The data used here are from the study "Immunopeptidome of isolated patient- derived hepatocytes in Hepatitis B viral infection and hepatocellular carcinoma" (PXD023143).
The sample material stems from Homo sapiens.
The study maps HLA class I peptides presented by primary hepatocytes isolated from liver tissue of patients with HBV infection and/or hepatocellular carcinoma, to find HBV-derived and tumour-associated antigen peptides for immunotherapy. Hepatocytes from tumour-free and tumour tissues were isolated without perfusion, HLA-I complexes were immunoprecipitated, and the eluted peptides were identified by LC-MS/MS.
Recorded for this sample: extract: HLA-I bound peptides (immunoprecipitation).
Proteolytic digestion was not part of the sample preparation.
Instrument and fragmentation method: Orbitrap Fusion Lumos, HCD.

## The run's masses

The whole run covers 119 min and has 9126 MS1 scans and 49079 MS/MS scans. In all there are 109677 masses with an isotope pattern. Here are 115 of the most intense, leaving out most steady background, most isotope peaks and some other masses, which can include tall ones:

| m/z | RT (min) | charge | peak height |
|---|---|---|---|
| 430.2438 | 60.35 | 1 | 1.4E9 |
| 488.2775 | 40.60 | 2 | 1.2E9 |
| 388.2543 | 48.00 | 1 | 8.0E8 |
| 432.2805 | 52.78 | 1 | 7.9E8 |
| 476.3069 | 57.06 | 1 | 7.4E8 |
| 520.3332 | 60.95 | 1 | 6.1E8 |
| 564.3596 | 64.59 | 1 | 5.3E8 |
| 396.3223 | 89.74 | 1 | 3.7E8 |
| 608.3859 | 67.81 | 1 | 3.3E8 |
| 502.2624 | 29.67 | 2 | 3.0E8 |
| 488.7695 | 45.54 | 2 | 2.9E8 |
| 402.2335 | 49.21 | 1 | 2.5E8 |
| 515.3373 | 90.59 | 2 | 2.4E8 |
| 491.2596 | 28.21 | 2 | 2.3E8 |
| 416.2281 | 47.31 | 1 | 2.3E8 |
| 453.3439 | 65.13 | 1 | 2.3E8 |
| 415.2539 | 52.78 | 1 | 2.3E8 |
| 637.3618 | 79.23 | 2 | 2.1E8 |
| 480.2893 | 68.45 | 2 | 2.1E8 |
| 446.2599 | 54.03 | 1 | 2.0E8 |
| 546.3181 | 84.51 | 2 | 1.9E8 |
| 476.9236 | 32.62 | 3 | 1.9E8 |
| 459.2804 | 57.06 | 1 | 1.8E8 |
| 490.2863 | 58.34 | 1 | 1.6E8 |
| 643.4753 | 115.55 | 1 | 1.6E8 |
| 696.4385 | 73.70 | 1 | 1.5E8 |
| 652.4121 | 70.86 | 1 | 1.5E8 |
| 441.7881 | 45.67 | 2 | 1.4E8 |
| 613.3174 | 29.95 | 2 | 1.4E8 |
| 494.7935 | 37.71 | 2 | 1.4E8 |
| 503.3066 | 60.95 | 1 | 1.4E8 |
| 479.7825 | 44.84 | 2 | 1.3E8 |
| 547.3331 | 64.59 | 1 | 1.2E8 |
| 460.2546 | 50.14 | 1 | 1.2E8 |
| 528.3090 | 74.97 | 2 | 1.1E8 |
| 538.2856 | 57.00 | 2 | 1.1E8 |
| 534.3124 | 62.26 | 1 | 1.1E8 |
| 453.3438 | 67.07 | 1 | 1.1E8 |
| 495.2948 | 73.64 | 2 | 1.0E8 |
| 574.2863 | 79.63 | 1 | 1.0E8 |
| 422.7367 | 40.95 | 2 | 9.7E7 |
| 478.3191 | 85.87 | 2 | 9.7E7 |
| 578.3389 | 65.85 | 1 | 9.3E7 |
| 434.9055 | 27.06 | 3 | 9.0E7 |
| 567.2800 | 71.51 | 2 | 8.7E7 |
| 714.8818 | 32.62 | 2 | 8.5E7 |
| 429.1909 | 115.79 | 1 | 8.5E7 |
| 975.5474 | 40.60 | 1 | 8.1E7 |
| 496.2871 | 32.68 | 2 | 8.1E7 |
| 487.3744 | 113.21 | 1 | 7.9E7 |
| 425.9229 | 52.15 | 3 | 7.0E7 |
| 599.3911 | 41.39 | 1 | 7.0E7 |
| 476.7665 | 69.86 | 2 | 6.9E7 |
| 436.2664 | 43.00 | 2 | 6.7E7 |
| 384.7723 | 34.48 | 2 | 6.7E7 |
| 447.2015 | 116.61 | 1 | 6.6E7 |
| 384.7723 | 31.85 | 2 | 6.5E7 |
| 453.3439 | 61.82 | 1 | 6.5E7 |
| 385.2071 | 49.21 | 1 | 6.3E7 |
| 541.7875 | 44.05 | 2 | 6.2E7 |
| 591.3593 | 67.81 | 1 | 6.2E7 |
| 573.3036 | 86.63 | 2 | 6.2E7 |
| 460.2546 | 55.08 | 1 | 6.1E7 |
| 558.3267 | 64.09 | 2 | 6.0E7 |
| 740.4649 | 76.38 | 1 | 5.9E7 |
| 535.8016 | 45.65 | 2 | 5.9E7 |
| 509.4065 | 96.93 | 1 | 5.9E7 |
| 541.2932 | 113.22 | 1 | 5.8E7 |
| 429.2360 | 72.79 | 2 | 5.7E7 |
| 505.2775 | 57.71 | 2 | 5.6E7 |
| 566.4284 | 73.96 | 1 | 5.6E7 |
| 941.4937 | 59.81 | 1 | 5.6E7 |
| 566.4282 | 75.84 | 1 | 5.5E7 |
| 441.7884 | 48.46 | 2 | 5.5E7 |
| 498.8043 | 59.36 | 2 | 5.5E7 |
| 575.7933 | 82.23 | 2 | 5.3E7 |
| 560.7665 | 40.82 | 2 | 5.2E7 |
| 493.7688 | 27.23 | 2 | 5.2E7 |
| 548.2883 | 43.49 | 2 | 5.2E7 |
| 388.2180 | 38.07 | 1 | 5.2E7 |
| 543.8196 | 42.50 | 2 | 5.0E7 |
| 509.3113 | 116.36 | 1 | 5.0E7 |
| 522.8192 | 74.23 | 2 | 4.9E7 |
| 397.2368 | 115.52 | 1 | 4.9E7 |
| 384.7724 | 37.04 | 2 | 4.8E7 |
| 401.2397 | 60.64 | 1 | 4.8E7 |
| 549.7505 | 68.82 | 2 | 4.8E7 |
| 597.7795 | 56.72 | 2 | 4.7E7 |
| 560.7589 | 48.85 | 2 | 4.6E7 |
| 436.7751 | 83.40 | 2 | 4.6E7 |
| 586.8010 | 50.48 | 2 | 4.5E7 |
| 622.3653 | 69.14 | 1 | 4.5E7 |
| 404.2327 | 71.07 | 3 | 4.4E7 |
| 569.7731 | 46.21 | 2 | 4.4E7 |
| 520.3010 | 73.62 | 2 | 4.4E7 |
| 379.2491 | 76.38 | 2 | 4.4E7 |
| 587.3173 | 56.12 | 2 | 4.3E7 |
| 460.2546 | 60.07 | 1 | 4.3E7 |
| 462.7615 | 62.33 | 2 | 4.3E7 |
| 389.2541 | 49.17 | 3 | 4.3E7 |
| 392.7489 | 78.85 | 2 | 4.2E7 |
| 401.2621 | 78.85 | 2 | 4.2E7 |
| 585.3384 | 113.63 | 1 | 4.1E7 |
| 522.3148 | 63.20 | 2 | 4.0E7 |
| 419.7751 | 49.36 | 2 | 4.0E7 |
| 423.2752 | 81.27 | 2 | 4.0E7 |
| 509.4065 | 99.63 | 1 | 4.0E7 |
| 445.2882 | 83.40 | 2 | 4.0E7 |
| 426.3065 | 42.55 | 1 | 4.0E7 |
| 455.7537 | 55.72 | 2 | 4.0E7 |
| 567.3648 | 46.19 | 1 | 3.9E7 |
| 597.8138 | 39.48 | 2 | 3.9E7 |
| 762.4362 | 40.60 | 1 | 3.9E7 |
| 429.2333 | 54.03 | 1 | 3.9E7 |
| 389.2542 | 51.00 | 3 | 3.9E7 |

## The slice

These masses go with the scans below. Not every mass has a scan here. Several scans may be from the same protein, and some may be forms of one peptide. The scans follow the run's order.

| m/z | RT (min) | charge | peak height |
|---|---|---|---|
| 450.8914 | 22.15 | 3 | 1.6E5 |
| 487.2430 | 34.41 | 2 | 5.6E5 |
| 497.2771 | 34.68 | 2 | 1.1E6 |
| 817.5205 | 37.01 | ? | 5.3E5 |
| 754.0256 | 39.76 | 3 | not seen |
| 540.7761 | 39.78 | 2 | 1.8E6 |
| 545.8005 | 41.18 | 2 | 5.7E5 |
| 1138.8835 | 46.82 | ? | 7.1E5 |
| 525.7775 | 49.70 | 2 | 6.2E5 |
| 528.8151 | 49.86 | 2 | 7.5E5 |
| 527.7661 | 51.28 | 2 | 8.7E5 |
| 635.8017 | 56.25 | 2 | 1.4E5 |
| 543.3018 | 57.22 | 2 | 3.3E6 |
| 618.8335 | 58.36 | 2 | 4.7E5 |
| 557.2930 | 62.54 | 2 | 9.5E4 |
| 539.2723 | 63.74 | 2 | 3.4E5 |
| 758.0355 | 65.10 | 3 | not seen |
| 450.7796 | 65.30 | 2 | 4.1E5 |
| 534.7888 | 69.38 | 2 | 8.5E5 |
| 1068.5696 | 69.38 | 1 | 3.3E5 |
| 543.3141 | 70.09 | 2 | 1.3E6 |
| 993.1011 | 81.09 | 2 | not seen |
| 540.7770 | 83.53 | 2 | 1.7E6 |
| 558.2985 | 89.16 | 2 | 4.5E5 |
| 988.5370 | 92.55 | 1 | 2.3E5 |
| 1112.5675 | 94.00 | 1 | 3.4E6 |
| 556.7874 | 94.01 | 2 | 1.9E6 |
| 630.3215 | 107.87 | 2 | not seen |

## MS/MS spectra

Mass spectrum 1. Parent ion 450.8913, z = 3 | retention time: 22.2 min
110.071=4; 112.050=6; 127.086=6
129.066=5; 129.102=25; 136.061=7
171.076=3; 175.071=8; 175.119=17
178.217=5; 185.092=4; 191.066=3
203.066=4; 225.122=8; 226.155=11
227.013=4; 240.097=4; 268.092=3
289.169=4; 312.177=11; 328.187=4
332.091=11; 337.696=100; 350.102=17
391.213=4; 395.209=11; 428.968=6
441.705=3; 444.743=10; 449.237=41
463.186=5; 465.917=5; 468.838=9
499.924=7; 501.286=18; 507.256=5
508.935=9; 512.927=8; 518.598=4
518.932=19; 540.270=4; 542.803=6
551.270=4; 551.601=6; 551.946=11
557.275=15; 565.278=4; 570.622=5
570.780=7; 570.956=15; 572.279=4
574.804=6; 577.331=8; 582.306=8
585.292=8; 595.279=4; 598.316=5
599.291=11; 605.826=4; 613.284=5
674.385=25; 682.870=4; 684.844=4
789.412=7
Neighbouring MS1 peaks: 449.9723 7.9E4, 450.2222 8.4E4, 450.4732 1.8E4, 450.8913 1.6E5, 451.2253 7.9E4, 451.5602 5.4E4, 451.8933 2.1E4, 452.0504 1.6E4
Call: DSM[Oxidation]LVDPKHHR
Estimated confidence: confident
From: Vigilin (HDLBP, Q00341)
Annotation: imm H 110.07, a2 175.07, y1 175.12, b2 203.07, y3^2+ 225.12, internal PK 226.16, y4^2+ 289.17, y2 312.18, internal LVD 328.19, b3-H2O 332.09, y5^2+ 337.70, b3 350.10, y6^2+ 395.21, y7^2+ 444.74, y3 449.24, b4 463.19, y8^2+ 501.29, y9-CH4SO^2+ 542.80, y9^2+ 574.80, y4 577.33, b6-CH4SO 613.28, y5 674.39, y6 789.41

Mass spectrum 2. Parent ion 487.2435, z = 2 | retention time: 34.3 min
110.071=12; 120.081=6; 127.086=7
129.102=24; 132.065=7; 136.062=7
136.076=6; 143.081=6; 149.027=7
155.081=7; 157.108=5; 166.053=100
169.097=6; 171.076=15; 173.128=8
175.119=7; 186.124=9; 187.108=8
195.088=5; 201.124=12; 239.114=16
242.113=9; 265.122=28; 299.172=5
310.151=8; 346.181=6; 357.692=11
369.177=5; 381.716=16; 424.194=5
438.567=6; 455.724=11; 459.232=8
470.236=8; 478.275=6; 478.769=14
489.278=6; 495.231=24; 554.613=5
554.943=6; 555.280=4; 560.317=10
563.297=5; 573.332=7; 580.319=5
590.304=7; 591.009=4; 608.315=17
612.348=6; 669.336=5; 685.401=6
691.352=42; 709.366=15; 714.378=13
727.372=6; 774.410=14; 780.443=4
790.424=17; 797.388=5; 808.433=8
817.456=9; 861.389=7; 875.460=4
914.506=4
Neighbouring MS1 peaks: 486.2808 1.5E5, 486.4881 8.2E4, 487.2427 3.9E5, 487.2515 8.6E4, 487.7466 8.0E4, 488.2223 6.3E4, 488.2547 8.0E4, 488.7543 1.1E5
Call: THANALTVM[Oxidation]
Estimated confidence: confident
From: Anion exchange protein 2 (SLC4A2, P04920) (or a close relative)
Annotation: imm H 110.07, y1 166.05, y2-CH4SO 201.12, b2 239.11, y2 265.12, internal NAL 299.17, b3 310.15, b7-H2O^2+ 346.18, b4 424.19, b5 495.23, a6 580.32, b6-H2O 590.30, b6 608.32, b7-H2O 691.35, b7 709.37, b8-H2O 790.42, b8 808.43

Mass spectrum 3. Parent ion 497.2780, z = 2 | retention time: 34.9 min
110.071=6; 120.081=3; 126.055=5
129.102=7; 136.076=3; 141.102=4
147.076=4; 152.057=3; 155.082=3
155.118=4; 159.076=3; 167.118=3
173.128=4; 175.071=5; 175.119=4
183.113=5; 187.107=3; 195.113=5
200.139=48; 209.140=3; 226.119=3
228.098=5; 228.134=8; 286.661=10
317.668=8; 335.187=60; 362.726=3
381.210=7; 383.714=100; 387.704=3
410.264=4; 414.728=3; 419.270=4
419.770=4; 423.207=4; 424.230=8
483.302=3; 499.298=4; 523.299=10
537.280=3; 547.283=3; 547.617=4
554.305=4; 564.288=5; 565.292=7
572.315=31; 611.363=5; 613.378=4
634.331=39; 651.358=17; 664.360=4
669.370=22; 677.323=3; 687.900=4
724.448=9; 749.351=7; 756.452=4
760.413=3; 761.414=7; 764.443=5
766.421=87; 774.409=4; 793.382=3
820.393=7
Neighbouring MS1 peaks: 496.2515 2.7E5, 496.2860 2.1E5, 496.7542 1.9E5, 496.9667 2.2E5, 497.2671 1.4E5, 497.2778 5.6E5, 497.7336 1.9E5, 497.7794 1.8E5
Call: NIPPPSVNR
Estimated confidence: confident
From: Vigilin (HDLBP, Q00341)
Annotation: internal PP-CO 167.12, y1 175.12, internal SV 187.11, internal PP 195.11, a2 200.14, b2 228.13, y5^2+ 286.66, y6^2+ 335.19, y7^2+ 383.71, y5-H2O 554.31, y5 572.32, y6-H2O 651.36, y6 669.37, y7 766.42

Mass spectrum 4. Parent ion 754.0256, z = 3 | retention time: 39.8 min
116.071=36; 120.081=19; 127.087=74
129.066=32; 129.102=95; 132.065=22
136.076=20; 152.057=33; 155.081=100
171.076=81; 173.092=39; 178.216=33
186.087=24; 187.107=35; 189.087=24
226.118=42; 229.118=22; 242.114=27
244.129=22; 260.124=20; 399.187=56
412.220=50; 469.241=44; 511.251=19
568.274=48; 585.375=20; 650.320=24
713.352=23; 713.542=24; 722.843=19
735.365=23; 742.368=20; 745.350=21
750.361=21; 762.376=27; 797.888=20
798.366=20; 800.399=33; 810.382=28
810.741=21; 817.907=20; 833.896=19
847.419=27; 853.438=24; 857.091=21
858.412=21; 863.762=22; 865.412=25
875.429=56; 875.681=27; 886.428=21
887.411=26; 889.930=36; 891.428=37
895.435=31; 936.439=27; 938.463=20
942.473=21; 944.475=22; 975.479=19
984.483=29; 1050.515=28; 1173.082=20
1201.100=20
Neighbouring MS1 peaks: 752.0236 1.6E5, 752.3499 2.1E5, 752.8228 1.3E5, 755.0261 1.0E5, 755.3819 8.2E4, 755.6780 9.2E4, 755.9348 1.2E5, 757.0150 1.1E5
Call: no reliable match

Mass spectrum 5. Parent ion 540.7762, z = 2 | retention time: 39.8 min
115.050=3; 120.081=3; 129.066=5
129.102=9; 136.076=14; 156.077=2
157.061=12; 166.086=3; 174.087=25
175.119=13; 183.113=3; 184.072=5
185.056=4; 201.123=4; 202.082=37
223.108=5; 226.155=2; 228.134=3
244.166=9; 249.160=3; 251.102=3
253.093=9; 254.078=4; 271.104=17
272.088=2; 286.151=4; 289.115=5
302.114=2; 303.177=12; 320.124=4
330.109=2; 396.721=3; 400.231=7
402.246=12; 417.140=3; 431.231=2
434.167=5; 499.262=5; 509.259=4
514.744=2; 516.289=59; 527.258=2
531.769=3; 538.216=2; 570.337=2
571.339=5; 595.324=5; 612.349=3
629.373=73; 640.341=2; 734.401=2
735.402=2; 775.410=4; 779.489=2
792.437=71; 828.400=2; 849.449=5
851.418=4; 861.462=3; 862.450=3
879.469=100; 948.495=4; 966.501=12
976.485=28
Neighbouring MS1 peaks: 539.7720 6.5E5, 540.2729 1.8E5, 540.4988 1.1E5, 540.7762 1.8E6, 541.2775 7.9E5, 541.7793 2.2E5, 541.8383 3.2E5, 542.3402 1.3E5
Call: NSSYLNVQR
Estimated confidence: confident
From: Alpha-1-acid glycoprotein 2 (ORM2, P19652)
Annotation: imm Y 136.08, a2 174.09, y1 175.12, b2-H2O 184.07, b2-NH3 185.06, b2 202.08, internal SY-CO 223.11, internal LN 228.13, internal SY 251.10, b3-H2O 271.10, b3-NH3 272.09, y2-NH3 286.15, b3 289.12, y2 303.18, y6^2+ 396.72, y3 402.25, y7-H2O^2+ 431.23, b4-H2O 434.17, y4-NH3 499.26, y4 516.29, prec-H2O^2+ 531.77, y5-NH3 612.35, y5 629.37, y6-NH3 775.41, y6 792.44, y7-H2O 861.46, y7-NH3 862.45, y7 879.47, y8-H2O 948.50, y8 966.50

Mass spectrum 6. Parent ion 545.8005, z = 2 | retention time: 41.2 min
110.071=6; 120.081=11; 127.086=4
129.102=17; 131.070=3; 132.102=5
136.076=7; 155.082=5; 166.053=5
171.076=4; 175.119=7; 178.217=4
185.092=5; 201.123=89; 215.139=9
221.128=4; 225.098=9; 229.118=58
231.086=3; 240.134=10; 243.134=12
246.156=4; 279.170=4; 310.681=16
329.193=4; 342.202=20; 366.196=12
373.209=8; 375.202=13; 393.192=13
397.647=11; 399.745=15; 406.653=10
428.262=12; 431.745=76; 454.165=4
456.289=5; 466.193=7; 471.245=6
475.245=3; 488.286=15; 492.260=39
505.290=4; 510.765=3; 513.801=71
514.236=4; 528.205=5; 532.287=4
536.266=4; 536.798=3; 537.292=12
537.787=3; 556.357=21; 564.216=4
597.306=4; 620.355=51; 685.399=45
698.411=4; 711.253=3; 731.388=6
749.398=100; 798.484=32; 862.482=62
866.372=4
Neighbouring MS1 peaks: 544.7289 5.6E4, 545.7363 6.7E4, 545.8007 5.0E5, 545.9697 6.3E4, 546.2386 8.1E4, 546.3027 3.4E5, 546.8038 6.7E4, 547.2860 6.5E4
Call: DIIEKVM[Oxidation]AR
Estimated confidence: confident
From: Tuberin (TSC2, P49815)
Annotation: y1 175.12, a2 201.12, internal IE-CO 215.14, b2 229.12, internal IE 243.13, y2 246.16, y5^2+ 310.68, y3-CH4SO 329.19, b3 342.20, y6-H2O^2+ 366.20, y6^2+ 375.20, y3 393.19, y7-CH4SO^2+ 399.75, y4-CH4SO 428.26, y7^2+ 431.75, y8-CH4SO^2+ 456.29, b4 471.25, y8^2+ 488.29, y4 492.26, prec-CH4SO^2+ 513.80, prec-H2O^2+ 536.80, prec-NH3^2+ 537.29, y5-CH4SO 556.36, y5 620.36, y6-CH4SO 685.40, b6 698.41, y6-H2O 731.39, y6 749.40, y7-CH4SO 798.48, y7 862.48

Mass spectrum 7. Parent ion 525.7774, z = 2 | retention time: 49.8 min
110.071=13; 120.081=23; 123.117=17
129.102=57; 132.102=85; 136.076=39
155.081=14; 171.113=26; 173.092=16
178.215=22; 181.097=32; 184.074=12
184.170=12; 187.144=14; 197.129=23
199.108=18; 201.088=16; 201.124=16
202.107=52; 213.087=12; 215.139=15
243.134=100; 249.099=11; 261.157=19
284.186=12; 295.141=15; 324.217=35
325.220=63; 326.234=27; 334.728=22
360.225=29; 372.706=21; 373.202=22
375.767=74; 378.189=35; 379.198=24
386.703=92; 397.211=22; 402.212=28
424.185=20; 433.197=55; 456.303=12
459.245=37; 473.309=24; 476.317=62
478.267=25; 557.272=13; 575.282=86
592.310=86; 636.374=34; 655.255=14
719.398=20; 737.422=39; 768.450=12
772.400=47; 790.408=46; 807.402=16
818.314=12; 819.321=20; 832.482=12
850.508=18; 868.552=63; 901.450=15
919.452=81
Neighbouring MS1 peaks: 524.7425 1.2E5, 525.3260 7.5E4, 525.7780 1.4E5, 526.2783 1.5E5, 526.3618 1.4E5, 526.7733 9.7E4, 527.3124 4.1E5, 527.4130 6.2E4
Call: KSYVNPTEL
Estimated confidence: confident
From: Ral GTPase-activating protein subunit beta (RALGAPB, Q86X10)
Annotation: y1 132.10, imm Y 136.08, b2-NH3 199.11, y2-H2O 243.13, b3 379.20, b7-H2O^2+ 386.70, y4 459.25, b4 478.27, b5-NH3 575.28, b5 592.31, b7-H2O 772.40, b7 790.41, b8-H2O 901.45, b8 919.45
Likely co-fragmented peptide: EAITYIVNK, 2+, precursor 525.80. Ions: b2 201.09, y2 261.16, y3 360.23, y4 473.31, y5 636.37, y6 737.42, y7 850.51

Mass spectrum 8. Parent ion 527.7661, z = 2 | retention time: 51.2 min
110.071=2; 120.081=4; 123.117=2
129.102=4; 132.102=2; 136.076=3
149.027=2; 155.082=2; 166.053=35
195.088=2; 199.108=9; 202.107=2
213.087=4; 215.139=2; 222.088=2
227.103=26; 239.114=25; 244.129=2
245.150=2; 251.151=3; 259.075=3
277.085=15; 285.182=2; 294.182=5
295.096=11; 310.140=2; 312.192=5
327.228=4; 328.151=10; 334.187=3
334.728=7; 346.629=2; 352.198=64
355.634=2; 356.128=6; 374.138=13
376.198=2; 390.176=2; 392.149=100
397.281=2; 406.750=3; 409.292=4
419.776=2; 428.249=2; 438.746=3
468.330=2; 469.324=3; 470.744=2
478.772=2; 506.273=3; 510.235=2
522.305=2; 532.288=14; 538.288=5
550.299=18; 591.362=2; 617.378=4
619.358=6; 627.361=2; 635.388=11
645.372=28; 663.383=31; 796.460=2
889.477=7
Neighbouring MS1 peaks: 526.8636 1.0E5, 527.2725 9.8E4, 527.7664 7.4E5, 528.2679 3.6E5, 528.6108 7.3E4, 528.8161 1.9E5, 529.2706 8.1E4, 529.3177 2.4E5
Call: THLPTIPEM[Oxidation]
Estimated confidence: confident
From: Cyclin-G1 (CCNG1, P51959)
Annotation: imm H 110.07, y1 166.05, internal PT 199.11, internal TI 215.14, internal PE 227.10, b2 239.11, internal HL 251.15, y2-H2O 277.09, internal LPT-H2O 294.18, y2 295.10, internal LPT 312.19, y3-CH4SO 328.15, b3-H2O 334.19, b3 352.20, y3-H2O 374.14, y3 392.15, a5 522.31, b5-H2O 532.29, internal PTIPE 538.29, b5 550.30, a6 635.39, b6-H2O 645.37, b6 663.38, b8 889.48

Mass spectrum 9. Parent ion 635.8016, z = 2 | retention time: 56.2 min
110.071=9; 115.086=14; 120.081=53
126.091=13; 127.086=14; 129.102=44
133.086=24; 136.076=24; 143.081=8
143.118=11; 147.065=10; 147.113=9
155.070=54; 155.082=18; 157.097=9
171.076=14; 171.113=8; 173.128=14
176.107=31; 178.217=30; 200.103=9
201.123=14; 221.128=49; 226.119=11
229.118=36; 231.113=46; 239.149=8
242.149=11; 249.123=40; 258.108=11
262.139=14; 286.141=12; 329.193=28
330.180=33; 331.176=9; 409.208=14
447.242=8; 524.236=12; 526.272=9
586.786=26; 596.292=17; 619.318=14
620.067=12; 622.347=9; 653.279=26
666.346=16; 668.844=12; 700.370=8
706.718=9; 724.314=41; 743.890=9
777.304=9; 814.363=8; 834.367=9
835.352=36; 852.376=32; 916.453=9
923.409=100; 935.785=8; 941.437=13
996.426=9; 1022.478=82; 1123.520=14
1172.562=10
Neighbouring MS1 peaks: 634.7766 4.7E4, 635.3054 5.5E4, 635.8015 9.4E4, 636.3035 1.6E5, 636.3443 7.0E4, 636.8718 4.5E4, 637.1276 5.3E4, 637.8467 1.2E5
Call: FTVAQAEDFDK
Estimated confidence: confident
From: Sulfotransferase 2A1 (SULT2A1, Q06520)
Annotation: imm F 120.08, y1-H2O 129.10, internal VA-CO 143.12, y1 147.11, internal VA 171.11, internal TV-CO 173.13, internal AQ 200.10, internal TV 201.12, a2 221.13, b2-H2O 231.11, b2 249.12, y2 262.14, b3-H2O 330.18, y3 409.21, y4 524.24, y5 653.28, y6 724.31, y7-H2O 834.37, y7-NH3 835.35, y7 852.38, y8 923.41, y9 1022.48, y10 1123.52

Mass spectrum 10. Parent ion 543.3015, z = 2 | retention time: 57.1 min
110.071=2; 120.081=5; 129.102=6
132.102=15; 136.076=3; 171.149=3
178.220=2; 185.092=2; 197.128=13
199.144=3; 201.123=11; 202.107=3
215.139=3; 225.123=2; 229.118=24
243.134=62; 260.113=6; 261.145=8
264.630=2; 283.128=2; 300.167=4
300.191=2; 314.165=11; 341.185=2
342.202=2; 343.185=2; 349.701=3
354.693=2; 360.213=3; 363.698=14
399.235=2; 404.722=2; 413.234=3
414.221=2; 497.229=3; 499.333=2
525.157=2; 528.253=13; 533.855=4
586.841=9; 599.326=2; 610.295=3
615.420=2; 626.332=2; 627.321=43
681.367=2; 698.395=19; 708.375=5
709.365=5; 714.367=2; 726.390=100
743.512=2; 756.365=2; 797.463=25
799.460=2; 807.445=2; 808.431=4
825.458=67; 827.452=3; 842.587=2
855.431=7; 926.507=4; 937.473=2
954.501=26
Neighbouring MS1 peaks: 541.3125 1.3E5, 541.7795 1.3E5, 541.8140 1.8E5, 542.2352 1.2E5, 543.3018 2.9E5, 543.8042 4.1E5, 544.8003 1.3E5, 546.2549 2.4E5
Call: QRNEVVVEL
Estimated confidence: confident
From: Importin subunit alpha-3 (KPNA4, O00629)
Annotation: y1 132.10, internal VV-CO 171.15, internal VV 199.14, internal EV-CO 201.12, internal EV 229.12, y2-H2O 243.13, y2 261.15, b4^2+ 264.63, b5^2+ 314.17, y3-H2O 342.20, b6-H2O^2+ 354.69, y3 360.21, b6^2+ 363.70, b7-NH3^2+ 404.72, b7^2+ 413.23, b4 528.25, a5 599.33, b5-NH3 610.30, b5 627.32, a6 698.40, b6-H2O 708.38, b6-NH3 709.37, b6 726.39, a7 797.46, b7-H2O 807.45, b7-NH3 808.43, b7 825.46, a8 926.51, b8-NH3 937.47, b8 954.50

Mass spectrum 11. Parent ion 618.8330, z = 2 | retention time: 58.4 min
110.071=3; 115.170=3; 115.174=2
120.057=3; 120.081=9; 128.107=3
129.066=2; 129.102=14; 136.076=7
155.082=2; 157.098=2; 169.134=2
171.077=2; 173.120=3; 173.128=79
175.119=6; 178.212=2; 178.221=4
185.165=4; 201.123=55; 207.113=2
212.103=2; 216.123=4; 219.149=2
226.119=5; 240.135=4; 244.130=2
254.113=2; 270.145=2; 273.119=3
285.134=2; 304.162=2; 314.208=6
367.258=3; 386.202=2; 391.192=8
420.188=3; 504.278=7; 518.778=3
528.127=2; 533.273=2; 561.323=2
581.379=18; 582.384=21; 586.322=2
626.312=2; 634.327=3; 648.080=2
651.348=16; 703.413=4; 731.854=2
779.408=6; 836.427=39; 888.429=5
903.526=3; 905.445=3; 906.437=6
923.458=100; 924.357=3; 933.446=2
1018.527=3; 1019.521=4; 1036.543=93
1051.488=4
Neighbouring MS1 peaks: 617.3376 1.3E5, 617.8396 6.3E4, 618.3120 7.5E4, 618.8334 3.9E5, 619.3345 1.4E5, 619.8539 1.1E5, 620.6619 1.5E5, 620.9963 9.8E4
Call: TVISGQFLSER
Estimated confidence: confident
From: 1-phosphatidylinositol 4,5-bisphosphate phosphodiesterase beta-2 (PLCB2, Q00722)
Annotation: imm F 120.08, a2 173.13, y1 175.12, b2 201.12, internal SGQ 273.12, y2 304.16, b3 314.21, internal ISGQ 386.20, y3 391.19, internal SGQF 420.19, y4 504.28, y9^2+ 518.78, b6 586.32, y5 651.35, y6 779.41, y7 836.43, y8-H2O 905.45, y8-NH3 906.44, y8 923.46, y9-H2O 1018.53, y9-NH3 1019.52, y9 1036.54

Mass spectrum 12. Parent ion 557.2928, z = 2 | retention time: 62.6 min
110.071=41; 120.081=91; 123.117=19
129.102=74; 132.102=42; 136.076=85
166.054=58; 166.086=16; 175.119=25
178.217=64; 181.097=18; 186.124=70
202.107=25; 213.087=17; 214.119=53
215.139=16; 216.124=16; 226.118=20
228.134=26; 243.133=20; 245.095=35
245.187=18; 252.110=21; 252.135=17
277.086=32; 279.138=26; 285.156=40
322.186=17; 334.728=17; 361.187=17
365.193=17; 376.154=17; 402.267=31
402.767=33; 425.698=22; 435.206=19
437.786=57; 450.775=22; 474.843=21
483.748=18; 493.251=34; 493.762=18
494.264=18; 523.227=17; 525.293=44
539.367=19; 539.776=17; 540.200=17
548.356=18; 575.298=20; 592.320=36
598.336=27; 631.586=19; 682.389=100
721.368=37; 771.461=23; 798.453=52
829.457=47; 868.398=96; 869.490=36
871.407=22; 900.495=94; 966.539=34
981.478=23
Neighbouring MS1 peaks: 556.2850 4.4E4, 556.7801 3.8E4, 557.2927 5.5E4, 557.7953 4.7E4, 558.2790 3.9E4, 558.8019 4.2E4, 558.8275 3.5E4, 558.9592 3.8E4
Call: M[Oxidation]PATVYIFR
Estimated confidence: confident
From: Neogenin (NEO1, Q92859)
Annotation: imm F 120.08, imm Y 136.08, y1 175.12, b2-CH4SO 181.10, b2 245.10, b3-CH4SO 252.14, y2 322.19, prec-CH4SO^2+ 525.29, y4 598.34, y6 798.45, y7 869.49, y8 966.54

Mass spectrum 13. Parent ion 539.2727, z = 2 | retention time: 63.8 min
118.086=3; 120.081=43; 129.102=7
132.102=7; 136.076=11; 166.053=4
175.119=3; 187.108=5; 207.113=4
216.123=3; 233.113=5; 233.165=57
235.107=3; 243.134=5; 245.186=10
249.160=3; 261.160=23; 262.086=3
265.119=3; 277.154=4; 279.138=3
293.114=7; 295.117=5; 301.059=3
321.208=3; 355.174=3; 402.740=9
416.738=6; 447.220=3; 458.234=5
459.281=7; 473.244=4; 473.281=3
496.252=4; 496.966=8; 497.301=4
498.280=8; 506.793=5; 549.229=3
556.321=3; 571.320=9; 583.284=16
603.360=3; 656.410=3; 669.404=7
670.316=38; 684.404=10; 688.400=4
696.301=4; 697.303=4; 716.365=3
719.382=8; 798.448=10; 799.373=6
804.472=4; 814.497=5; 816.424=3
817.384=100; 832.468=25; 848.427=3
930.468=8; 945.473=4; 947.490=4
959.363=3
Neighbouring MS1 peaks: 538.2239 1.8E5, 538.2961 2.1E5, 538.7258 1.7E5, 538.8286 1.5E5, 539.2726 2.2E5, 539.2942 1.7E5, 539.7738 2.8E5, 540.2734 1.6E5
Call: FLFSSAYSR
Estimated confidence: confident
From: Albumin (ALB, P02768)
Annotation: imm F 120.08, imm Y 136.08, y1 175.12, internal FS-CO 207.11, a2 233.17, internal FS 235.11, b2 261.16, y4 496.25, y5 583.28, y6 670.32, y7-H2O 799.37, y7 817.38, y8 930.47

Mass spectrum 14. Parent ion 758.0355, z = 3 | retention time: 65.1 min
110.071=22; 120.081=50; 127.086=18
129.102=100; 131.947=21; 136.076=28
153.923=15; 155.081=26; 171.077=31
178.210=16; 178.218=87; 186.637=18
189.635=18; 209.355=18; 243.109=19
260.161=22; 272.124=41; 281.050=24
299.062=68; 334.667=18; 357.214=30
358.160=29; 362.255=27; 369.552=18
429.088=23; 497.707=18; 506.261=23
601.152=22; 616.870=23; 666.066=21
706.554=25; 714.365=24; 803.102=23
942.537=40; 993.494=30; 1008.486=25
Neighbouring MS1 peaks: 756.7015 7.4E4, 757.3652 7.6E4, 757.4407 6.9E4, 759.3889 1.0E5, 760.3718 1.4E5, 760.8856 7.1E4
Call: not identified

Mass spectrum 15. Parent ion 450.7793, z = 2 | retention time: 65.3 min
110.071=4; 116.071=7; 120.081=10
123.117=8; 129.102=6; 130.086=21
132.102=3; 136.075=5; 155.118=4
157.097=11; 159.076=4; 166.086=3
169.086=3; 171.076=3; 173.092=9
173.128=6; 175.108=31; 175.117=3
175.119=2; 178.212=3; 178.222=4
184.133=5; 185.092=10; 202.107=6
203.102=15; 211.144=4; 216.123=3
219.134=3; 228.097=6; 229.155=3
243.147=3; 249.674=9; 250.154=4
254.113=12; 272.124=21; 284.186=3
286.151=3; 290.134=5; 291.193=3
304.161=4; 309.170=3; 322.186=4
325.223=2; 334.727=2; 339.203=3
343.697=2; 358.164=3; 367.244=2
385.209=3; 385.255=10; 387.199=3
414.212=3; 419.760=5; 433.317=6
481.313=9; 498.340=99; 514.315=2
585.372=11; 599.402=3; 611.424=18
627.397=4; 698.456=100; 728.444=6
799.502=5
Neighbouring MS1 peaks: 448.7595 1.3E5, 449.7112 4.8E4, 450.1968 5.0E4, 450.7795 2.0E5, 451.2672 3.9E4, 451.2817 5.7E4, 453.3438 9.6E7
Call: TTSIPLRL
Estimated confidence: confident
From: Leucine-rich repeat and WD repeat-containing protein 1 (LRWD1, Q9UFC0)
Annotation: y1 132.10, a2 175.11, b2-H2O 185.09, b2 203.10, internal IP 211.14, y4^2+ 249.67, b3-H2O 272.12, b3 290.13, internal PLR 367.24, b4-H2O 385.21, y4-NH3 481.31, y4 498.34, y5 611.42, y6 698.46, y7 799.50

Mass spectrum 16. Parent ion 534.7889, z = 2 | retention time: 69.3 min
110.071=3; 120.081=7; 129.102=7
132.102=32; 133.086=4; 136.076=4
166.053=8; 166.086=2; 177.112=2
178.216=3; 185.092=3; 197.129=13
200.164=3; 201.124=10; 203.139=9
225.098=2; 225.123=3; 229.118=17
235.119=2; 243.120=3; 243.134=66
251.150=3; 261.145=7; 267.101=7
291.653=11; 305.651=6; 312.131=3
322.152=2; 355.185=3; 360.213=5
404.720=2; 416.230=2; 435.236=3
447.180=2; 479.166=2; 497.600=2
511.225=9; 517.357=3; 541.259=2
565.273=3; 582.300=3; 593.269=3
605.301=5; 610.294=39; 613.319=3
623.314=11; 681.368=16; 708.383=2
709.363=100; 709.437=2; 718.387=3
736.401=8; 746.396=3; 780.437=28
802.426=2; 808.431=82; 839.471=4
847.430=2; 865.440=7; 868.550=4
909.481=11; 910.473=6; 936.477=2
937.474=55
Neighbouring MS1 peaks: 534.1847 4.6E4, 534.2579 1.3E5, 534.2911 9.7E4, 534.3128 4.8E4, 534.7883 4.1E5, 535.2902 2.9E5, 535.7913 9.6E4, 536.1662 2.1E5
Compared with scan 10, the neutral mass is about 17.03 Da lighter. Shared peaks include scan 10's y1, y2 and y3. Shifted by that mass, divided by the ion's charge: scan 10's b4 to 511.23, b5 to 610.29, b5^2+ to 305.65, b6 to 709.36, b6^2+ to 355.19.
Call: [Gln->pyro-Glu]-QRNEVVVEL
Estimated confidence: confident
From: Importin subunit alpha-3 (KPNA4, O00629)
Annotation: y1 132.10, internal EV-CO 201.12, internal EV 229.12, y2-H2O 243.13, y2 261.15, b5^2+ 305.65, b6^2+ 355.19, y3 360.21, b7^2+ 404.72, b4 511.23, a5 582.30, b5-NH3 593.27, b5 610.29, a6 681.37, b6 709.36, a7 780.44, b7 808.43, a8 909.48, b8 937.47

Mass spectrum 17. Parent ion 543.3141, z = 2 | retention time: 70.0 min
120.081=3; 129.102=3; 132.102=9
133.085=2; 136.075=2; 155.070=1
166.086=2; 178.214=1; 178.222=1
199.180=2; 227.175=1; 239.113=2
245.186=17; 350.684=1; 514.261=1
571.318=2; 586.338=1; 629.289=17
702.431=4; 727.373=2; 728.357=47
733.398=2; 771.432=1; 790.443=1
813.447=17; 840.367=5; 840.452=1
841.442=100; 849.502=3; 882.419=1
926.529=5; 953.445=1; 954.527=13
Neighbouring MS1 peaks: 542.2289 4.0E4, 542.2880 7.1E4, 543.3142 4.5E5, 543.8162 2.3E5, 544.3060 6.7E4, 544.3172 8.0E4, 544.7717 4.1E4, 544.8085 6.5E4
Call: IRDEDVIIL
Estimated confidence: confident
From: Sulfotransferase 2A1 (SULT2A1, Q06520)
Annotation: y1 132.10, y2-H2O 227.18, y2 245.19, b4 514.26, b5 629.29, b6 728.36, a7 813.45, b7 841.44, a8 926.53, b8 954.53

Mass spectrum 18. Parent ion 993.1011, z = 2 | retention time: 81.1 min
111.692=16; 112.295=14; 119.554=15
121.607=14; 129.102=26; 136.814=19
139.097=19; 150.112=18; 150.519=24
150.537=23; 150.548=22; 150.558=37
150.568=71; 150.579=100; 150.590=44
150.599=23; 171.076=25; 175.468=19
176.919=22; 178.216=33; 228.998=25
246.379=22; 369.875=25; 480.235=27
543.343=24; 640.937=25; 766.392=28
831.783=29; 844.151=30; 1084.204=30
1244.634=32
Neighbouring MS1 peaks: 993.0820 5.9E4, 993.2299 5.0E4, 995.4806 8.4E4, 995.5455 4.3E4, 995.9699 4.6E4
Call: unidentified

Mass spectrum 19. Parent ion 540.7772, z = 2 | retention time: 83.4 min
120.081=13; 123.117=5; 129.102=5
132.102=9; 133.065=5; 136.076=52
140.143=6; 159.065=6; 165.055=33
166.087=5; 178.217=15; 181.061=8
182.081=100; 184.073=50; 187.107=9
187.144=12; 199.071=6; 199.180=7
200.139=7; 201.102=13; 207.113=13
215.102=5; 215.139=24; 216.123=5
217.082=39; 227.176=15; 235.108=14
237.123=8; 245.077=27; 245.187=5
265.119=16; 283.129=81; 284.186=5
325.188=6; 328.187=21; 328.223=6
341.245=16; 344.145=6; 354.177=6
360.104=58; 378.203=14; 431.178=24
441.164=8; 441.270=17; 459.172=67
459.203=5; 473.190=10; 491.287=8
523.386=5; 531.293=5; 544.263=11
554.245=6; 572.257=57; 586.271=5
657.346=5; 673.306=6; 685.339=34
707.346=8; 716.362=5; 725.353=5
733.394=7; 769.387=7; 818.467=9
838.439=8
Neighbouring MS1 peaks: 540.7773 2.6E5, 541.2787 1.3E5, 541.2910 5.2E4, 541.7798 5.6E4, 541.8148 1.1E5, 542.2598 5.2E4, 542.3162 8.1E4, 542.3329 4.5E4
Call: DEDVIILTY
Estimated confidence: confident
From: Sulfotransferase 2A1 (SULT2A1, Q06520)
Annotation: imm Y 136.08, y1 182.08, internal DV-CO 187.11, internal LT-CO 187.14, internal II-CO 199.18, internal DV 215.10, internal LT 215.14, a2 217.08, internal II 227.18, b2 245.08, y2-H2O 265.12, y2 283.13, internal DVI 328.19, internal ILT 328.22, internal EDV 344.15, b3 360.10, y3-H2O 378.20, a4 431.18, b4-H2O 441.16, internal DVII 441.27, b4 459.17, y4-H2O 491.29, a5 544.26, b5-H2O 554.25, b5 572.26, a6 657.35, b6 685.34, y7-H2O 818.47

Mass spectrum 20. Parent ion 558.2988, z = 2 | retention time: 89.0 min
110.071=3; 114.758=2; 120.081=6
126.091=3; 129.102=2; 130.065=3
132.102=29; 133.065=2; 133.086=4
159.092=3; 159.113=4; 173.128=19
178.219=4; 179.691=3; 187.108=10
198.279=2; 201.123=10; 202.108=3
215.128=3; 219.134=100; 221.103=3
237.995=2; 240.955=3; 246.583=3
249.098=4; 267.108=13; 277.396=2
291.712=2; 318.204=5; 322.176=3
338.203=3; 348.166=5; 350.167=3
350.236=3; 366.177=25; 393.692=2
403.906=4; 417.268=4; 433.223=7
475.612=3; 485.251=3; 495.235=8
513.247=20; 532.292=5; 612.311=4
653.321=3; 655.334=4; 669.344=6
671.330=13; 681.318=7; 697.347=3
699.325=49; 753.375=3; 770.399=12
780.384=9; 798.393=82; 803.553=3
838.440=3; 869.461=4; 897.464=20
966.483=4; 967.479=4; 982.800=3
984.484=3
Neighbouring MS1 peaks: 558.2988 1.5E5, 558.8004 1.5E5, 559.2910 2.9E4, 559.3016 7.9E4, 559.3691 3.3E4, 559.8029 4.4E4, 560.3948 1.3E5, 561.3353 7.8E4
Call: EHVFWVVSL
Estimated confidence: confident
From: E3 ubiquitin-protein ligase MARCHF6 (MARCHF6, O60337)
Annotation: imm H 110.07, imm F 120.08, y1 132.10, imm W 159.09, internal VS-CO 159.11, internal VS 187.11, y2-H2O 201.12, y2 219.13, b2-H2O 249.10, b2 267.11, y3 318.20, b3-H2O 348.17, b5^2+ 350.17, b3 366.18, y4 417.27, internal VFW 433.22, a4 485.25, b4-H2O 495.24, b4 513.25, internal VFWV 532.29, a5 671.33, b5-H2O 681.32, b5 699.33, a6 770.40, b6-H2O 780.38, b6 798.39, a7 869.46, b7 897.46, b8-H2O 966.48, b8-H2O isotope 967.48, b8 984.48

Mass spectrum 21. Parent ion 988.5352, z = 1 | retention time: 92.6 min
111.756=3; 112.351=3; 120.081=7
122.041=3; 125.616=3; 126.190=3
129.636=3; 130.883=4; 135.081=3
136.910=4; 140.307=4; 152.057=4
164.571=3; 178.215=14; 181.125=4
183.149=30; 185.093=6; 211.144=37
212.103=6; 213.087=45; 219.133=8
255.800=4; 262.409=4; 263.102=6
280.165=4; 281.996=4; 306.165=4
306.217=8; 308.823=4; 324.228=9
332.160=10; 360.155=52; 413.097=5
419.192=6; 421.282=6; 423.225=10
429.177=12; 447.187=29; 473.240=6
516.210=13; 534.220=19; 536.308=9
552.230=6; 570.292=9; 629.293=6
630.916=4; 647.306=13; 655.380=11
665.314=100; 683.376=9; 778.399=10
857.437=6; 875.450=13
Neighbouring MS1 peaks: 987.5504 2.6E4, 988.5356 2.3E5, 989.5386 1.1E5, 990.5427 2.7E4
Call: IPIDPSFSL
Estimated confidence: leaning
Lower-ranked matches: IPIDPFSSL - doubtful; IPIPDSFSL - doubtful
From: Dynein axonemal heavy chain 6 (DNAH6, Q9C0G6), if the peptide is right
Annotation (best match): imm F 120.08, a2 183.15, b2 211.14, y2 219.13, b3 324.23, internal PSF 332.16, internal PSFS 419.19, internal PIDP 423.23, internal DPSF 447.19, b5 536.31, y6-H2O 647.31, y6 665.31, y7 778.40, b8 857.44, y8 875.45

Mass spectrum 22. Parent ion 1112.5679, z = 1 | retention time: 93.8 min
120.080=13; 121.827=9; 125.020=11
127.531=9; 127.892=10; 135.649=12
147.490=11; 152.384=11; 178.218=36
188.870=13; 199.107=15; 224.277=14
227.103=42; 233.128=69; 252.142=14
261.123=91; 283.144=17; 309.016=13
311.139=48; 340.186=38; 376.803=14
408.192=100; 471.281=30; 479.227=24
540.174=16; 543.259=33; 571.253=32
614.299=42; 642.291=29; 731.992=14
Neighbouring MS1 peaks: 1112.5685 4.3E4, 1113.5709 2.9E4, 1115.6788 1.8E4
Call: PYFYAPELL
Estimated confidence: fairly confident
From: Albumin (ALB, P02768)
Annotation: imm F 120.08, internal PE-CO 199.11, internal PE 227.10, a2 233.13, b2 261.12, internal YF-CO 283.14, internal YF 311.14, internal PEL 340.19, b3 408.19, y4 471.28, internal FYAP 479.23, a4 543.26, b4 571.25, a5 614.30, b5 642.29

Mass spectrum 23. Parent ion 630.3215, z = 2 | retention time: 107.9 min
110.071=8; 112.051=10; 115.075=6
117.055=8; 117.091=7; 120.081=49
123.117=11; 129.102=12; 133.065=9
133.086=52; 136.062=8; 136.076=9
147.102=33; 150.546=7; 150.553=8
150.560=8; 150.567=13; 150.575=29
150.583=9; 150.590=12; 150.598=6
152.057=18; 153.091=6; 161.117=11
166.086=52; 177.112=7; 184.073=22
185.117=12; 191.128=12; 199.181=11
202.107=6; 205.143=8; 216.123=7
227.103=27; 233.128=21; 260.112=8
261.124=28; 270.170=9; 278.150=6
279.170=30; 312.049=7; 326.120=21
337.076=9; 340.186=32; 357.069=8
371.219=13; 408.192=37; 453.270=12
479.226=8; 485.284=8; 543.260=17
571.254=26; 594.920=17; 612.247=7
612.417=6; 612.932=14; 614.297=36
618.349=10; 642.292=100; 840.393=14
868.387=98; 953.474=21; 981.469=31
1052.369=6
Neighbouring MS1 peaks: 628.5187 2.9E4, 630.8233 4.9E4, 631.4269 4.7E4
Against scan 22, this peptide measures about 147.07 Da heavier. Shared peaks include scan 22's b2, b3, b4 and b5. Moved by the same mass: that scan's y4 to 618.35 (y5 here).
Call: PYFYAPELLF
Estimated confidence: confident
From: Albumin (ALB, P02768)
Annotation: imm F 120.08, imm Y 136.08, y1 166.09, internal PE 227.10, a2 233.13, b2 261.12, y2 279.17, internal PEL 340.19, b3 408.19, internal PELL 453.27, internal FYAP 479.23, a4 543.26, b4 571.25, a5 614.30, y5 618.35, b5 642.29, a7 840.39, b7 868.39, a8 953.47, b8 981.47

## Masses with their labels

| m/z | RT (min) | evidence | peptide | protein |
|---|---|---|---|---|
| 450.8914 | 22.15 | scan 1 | DSM[Oxidation]LVDPKHHR | HDLBP |
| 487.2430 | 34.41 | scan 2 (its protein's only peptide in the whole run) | THANALTVM[Oxidation] | SLC4A2 (or a close relative) (rests on one peptide) |
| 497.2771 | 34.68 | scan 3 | NIPPPSVNR | HDLBP |
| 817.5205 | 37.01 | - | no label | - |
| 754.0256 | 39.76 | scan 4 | no label | - |
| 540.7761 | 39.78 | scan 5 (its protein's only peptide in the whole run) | NSSYLNVQR | ORM2 (rests on one peptide) |
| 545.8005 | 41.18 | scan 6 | DIIEKVM[Oxidation]AR | TSC2 |
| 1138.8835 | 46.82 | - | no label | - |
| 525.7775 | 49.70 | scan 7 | KSYVNPTEL | RALGAPB |
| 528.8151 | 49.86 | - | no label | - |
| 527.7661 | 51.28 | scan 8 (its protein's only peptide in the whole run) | THLPTIPEM[Oxidation] | CCNG1 (rests on one peptide) |
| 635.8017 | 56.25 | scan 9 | FTVAQAEDFDK | SULT2A1 |
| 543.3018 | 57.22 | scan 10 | QRNEVVVEL | KPNA4 |
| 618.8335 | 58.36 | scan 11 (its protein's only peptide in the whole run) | TVISGQFLSER | PLCB2 (rests on one peptide) |
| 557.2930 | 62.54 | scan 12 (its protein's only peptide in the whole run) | M[Oxidation]PATVYIFR | NEO1 (rests on one peptide) |
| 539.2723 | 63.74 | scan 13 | FLFSSAYSR | ALB |
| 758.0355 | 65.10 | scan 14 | no label | - |
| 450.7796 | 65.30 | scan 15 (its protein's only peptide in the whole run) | TTSIPLRL | LRWD1 (rests on one peptide) |
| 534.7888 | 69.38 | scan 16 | [Gln->pyro-Glu]-QRNEVVVEL | KPNA4 |
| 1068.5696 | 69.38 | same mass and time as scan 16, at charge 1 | [Gln->pyro-Glu]-QRNEVVVEL | KPNA4 |
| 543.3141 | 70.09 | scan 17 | IRDEDVIIL | SULT2A1 |
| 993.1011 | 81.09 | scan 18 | no label | - |
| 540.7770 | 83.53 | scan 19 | DEDVIILTY | SULT2A1 |
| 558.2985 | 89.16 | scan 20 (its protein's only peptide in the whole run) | EHVFWVVSL | MARCHF6 (rests on one peptide) |
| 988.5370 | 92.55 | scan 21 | IPIDPSFSL (uncertain) | DNAH6, if the peptide is right |
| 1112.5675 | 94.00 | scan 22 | PYFYAPELL | ALB |
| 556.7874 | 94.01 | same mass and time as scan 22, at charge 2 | PYFYAPELL | ALB |
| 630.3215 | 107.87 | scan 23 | PYFYAPELLF | ALB |

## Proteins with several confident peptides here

- Scans 1 and 3: 2 peptides of Vigilin (HDLBP, Q00341). These scans cover residues 257-265 and 803-813 of its 1268 residues.
- Scans 9, 17 and 19: 3 peptides of Sulfotransferase 2A1 (SULT2A1, Q06520). These scans cover residues 32-42 and 258-268 of its 285 residues.
- Scans 13, 22 and 23: 3 peptides of Albumin (ALB, P02768). These scans cover residues 11-19 and 171-180 of its 609 residues.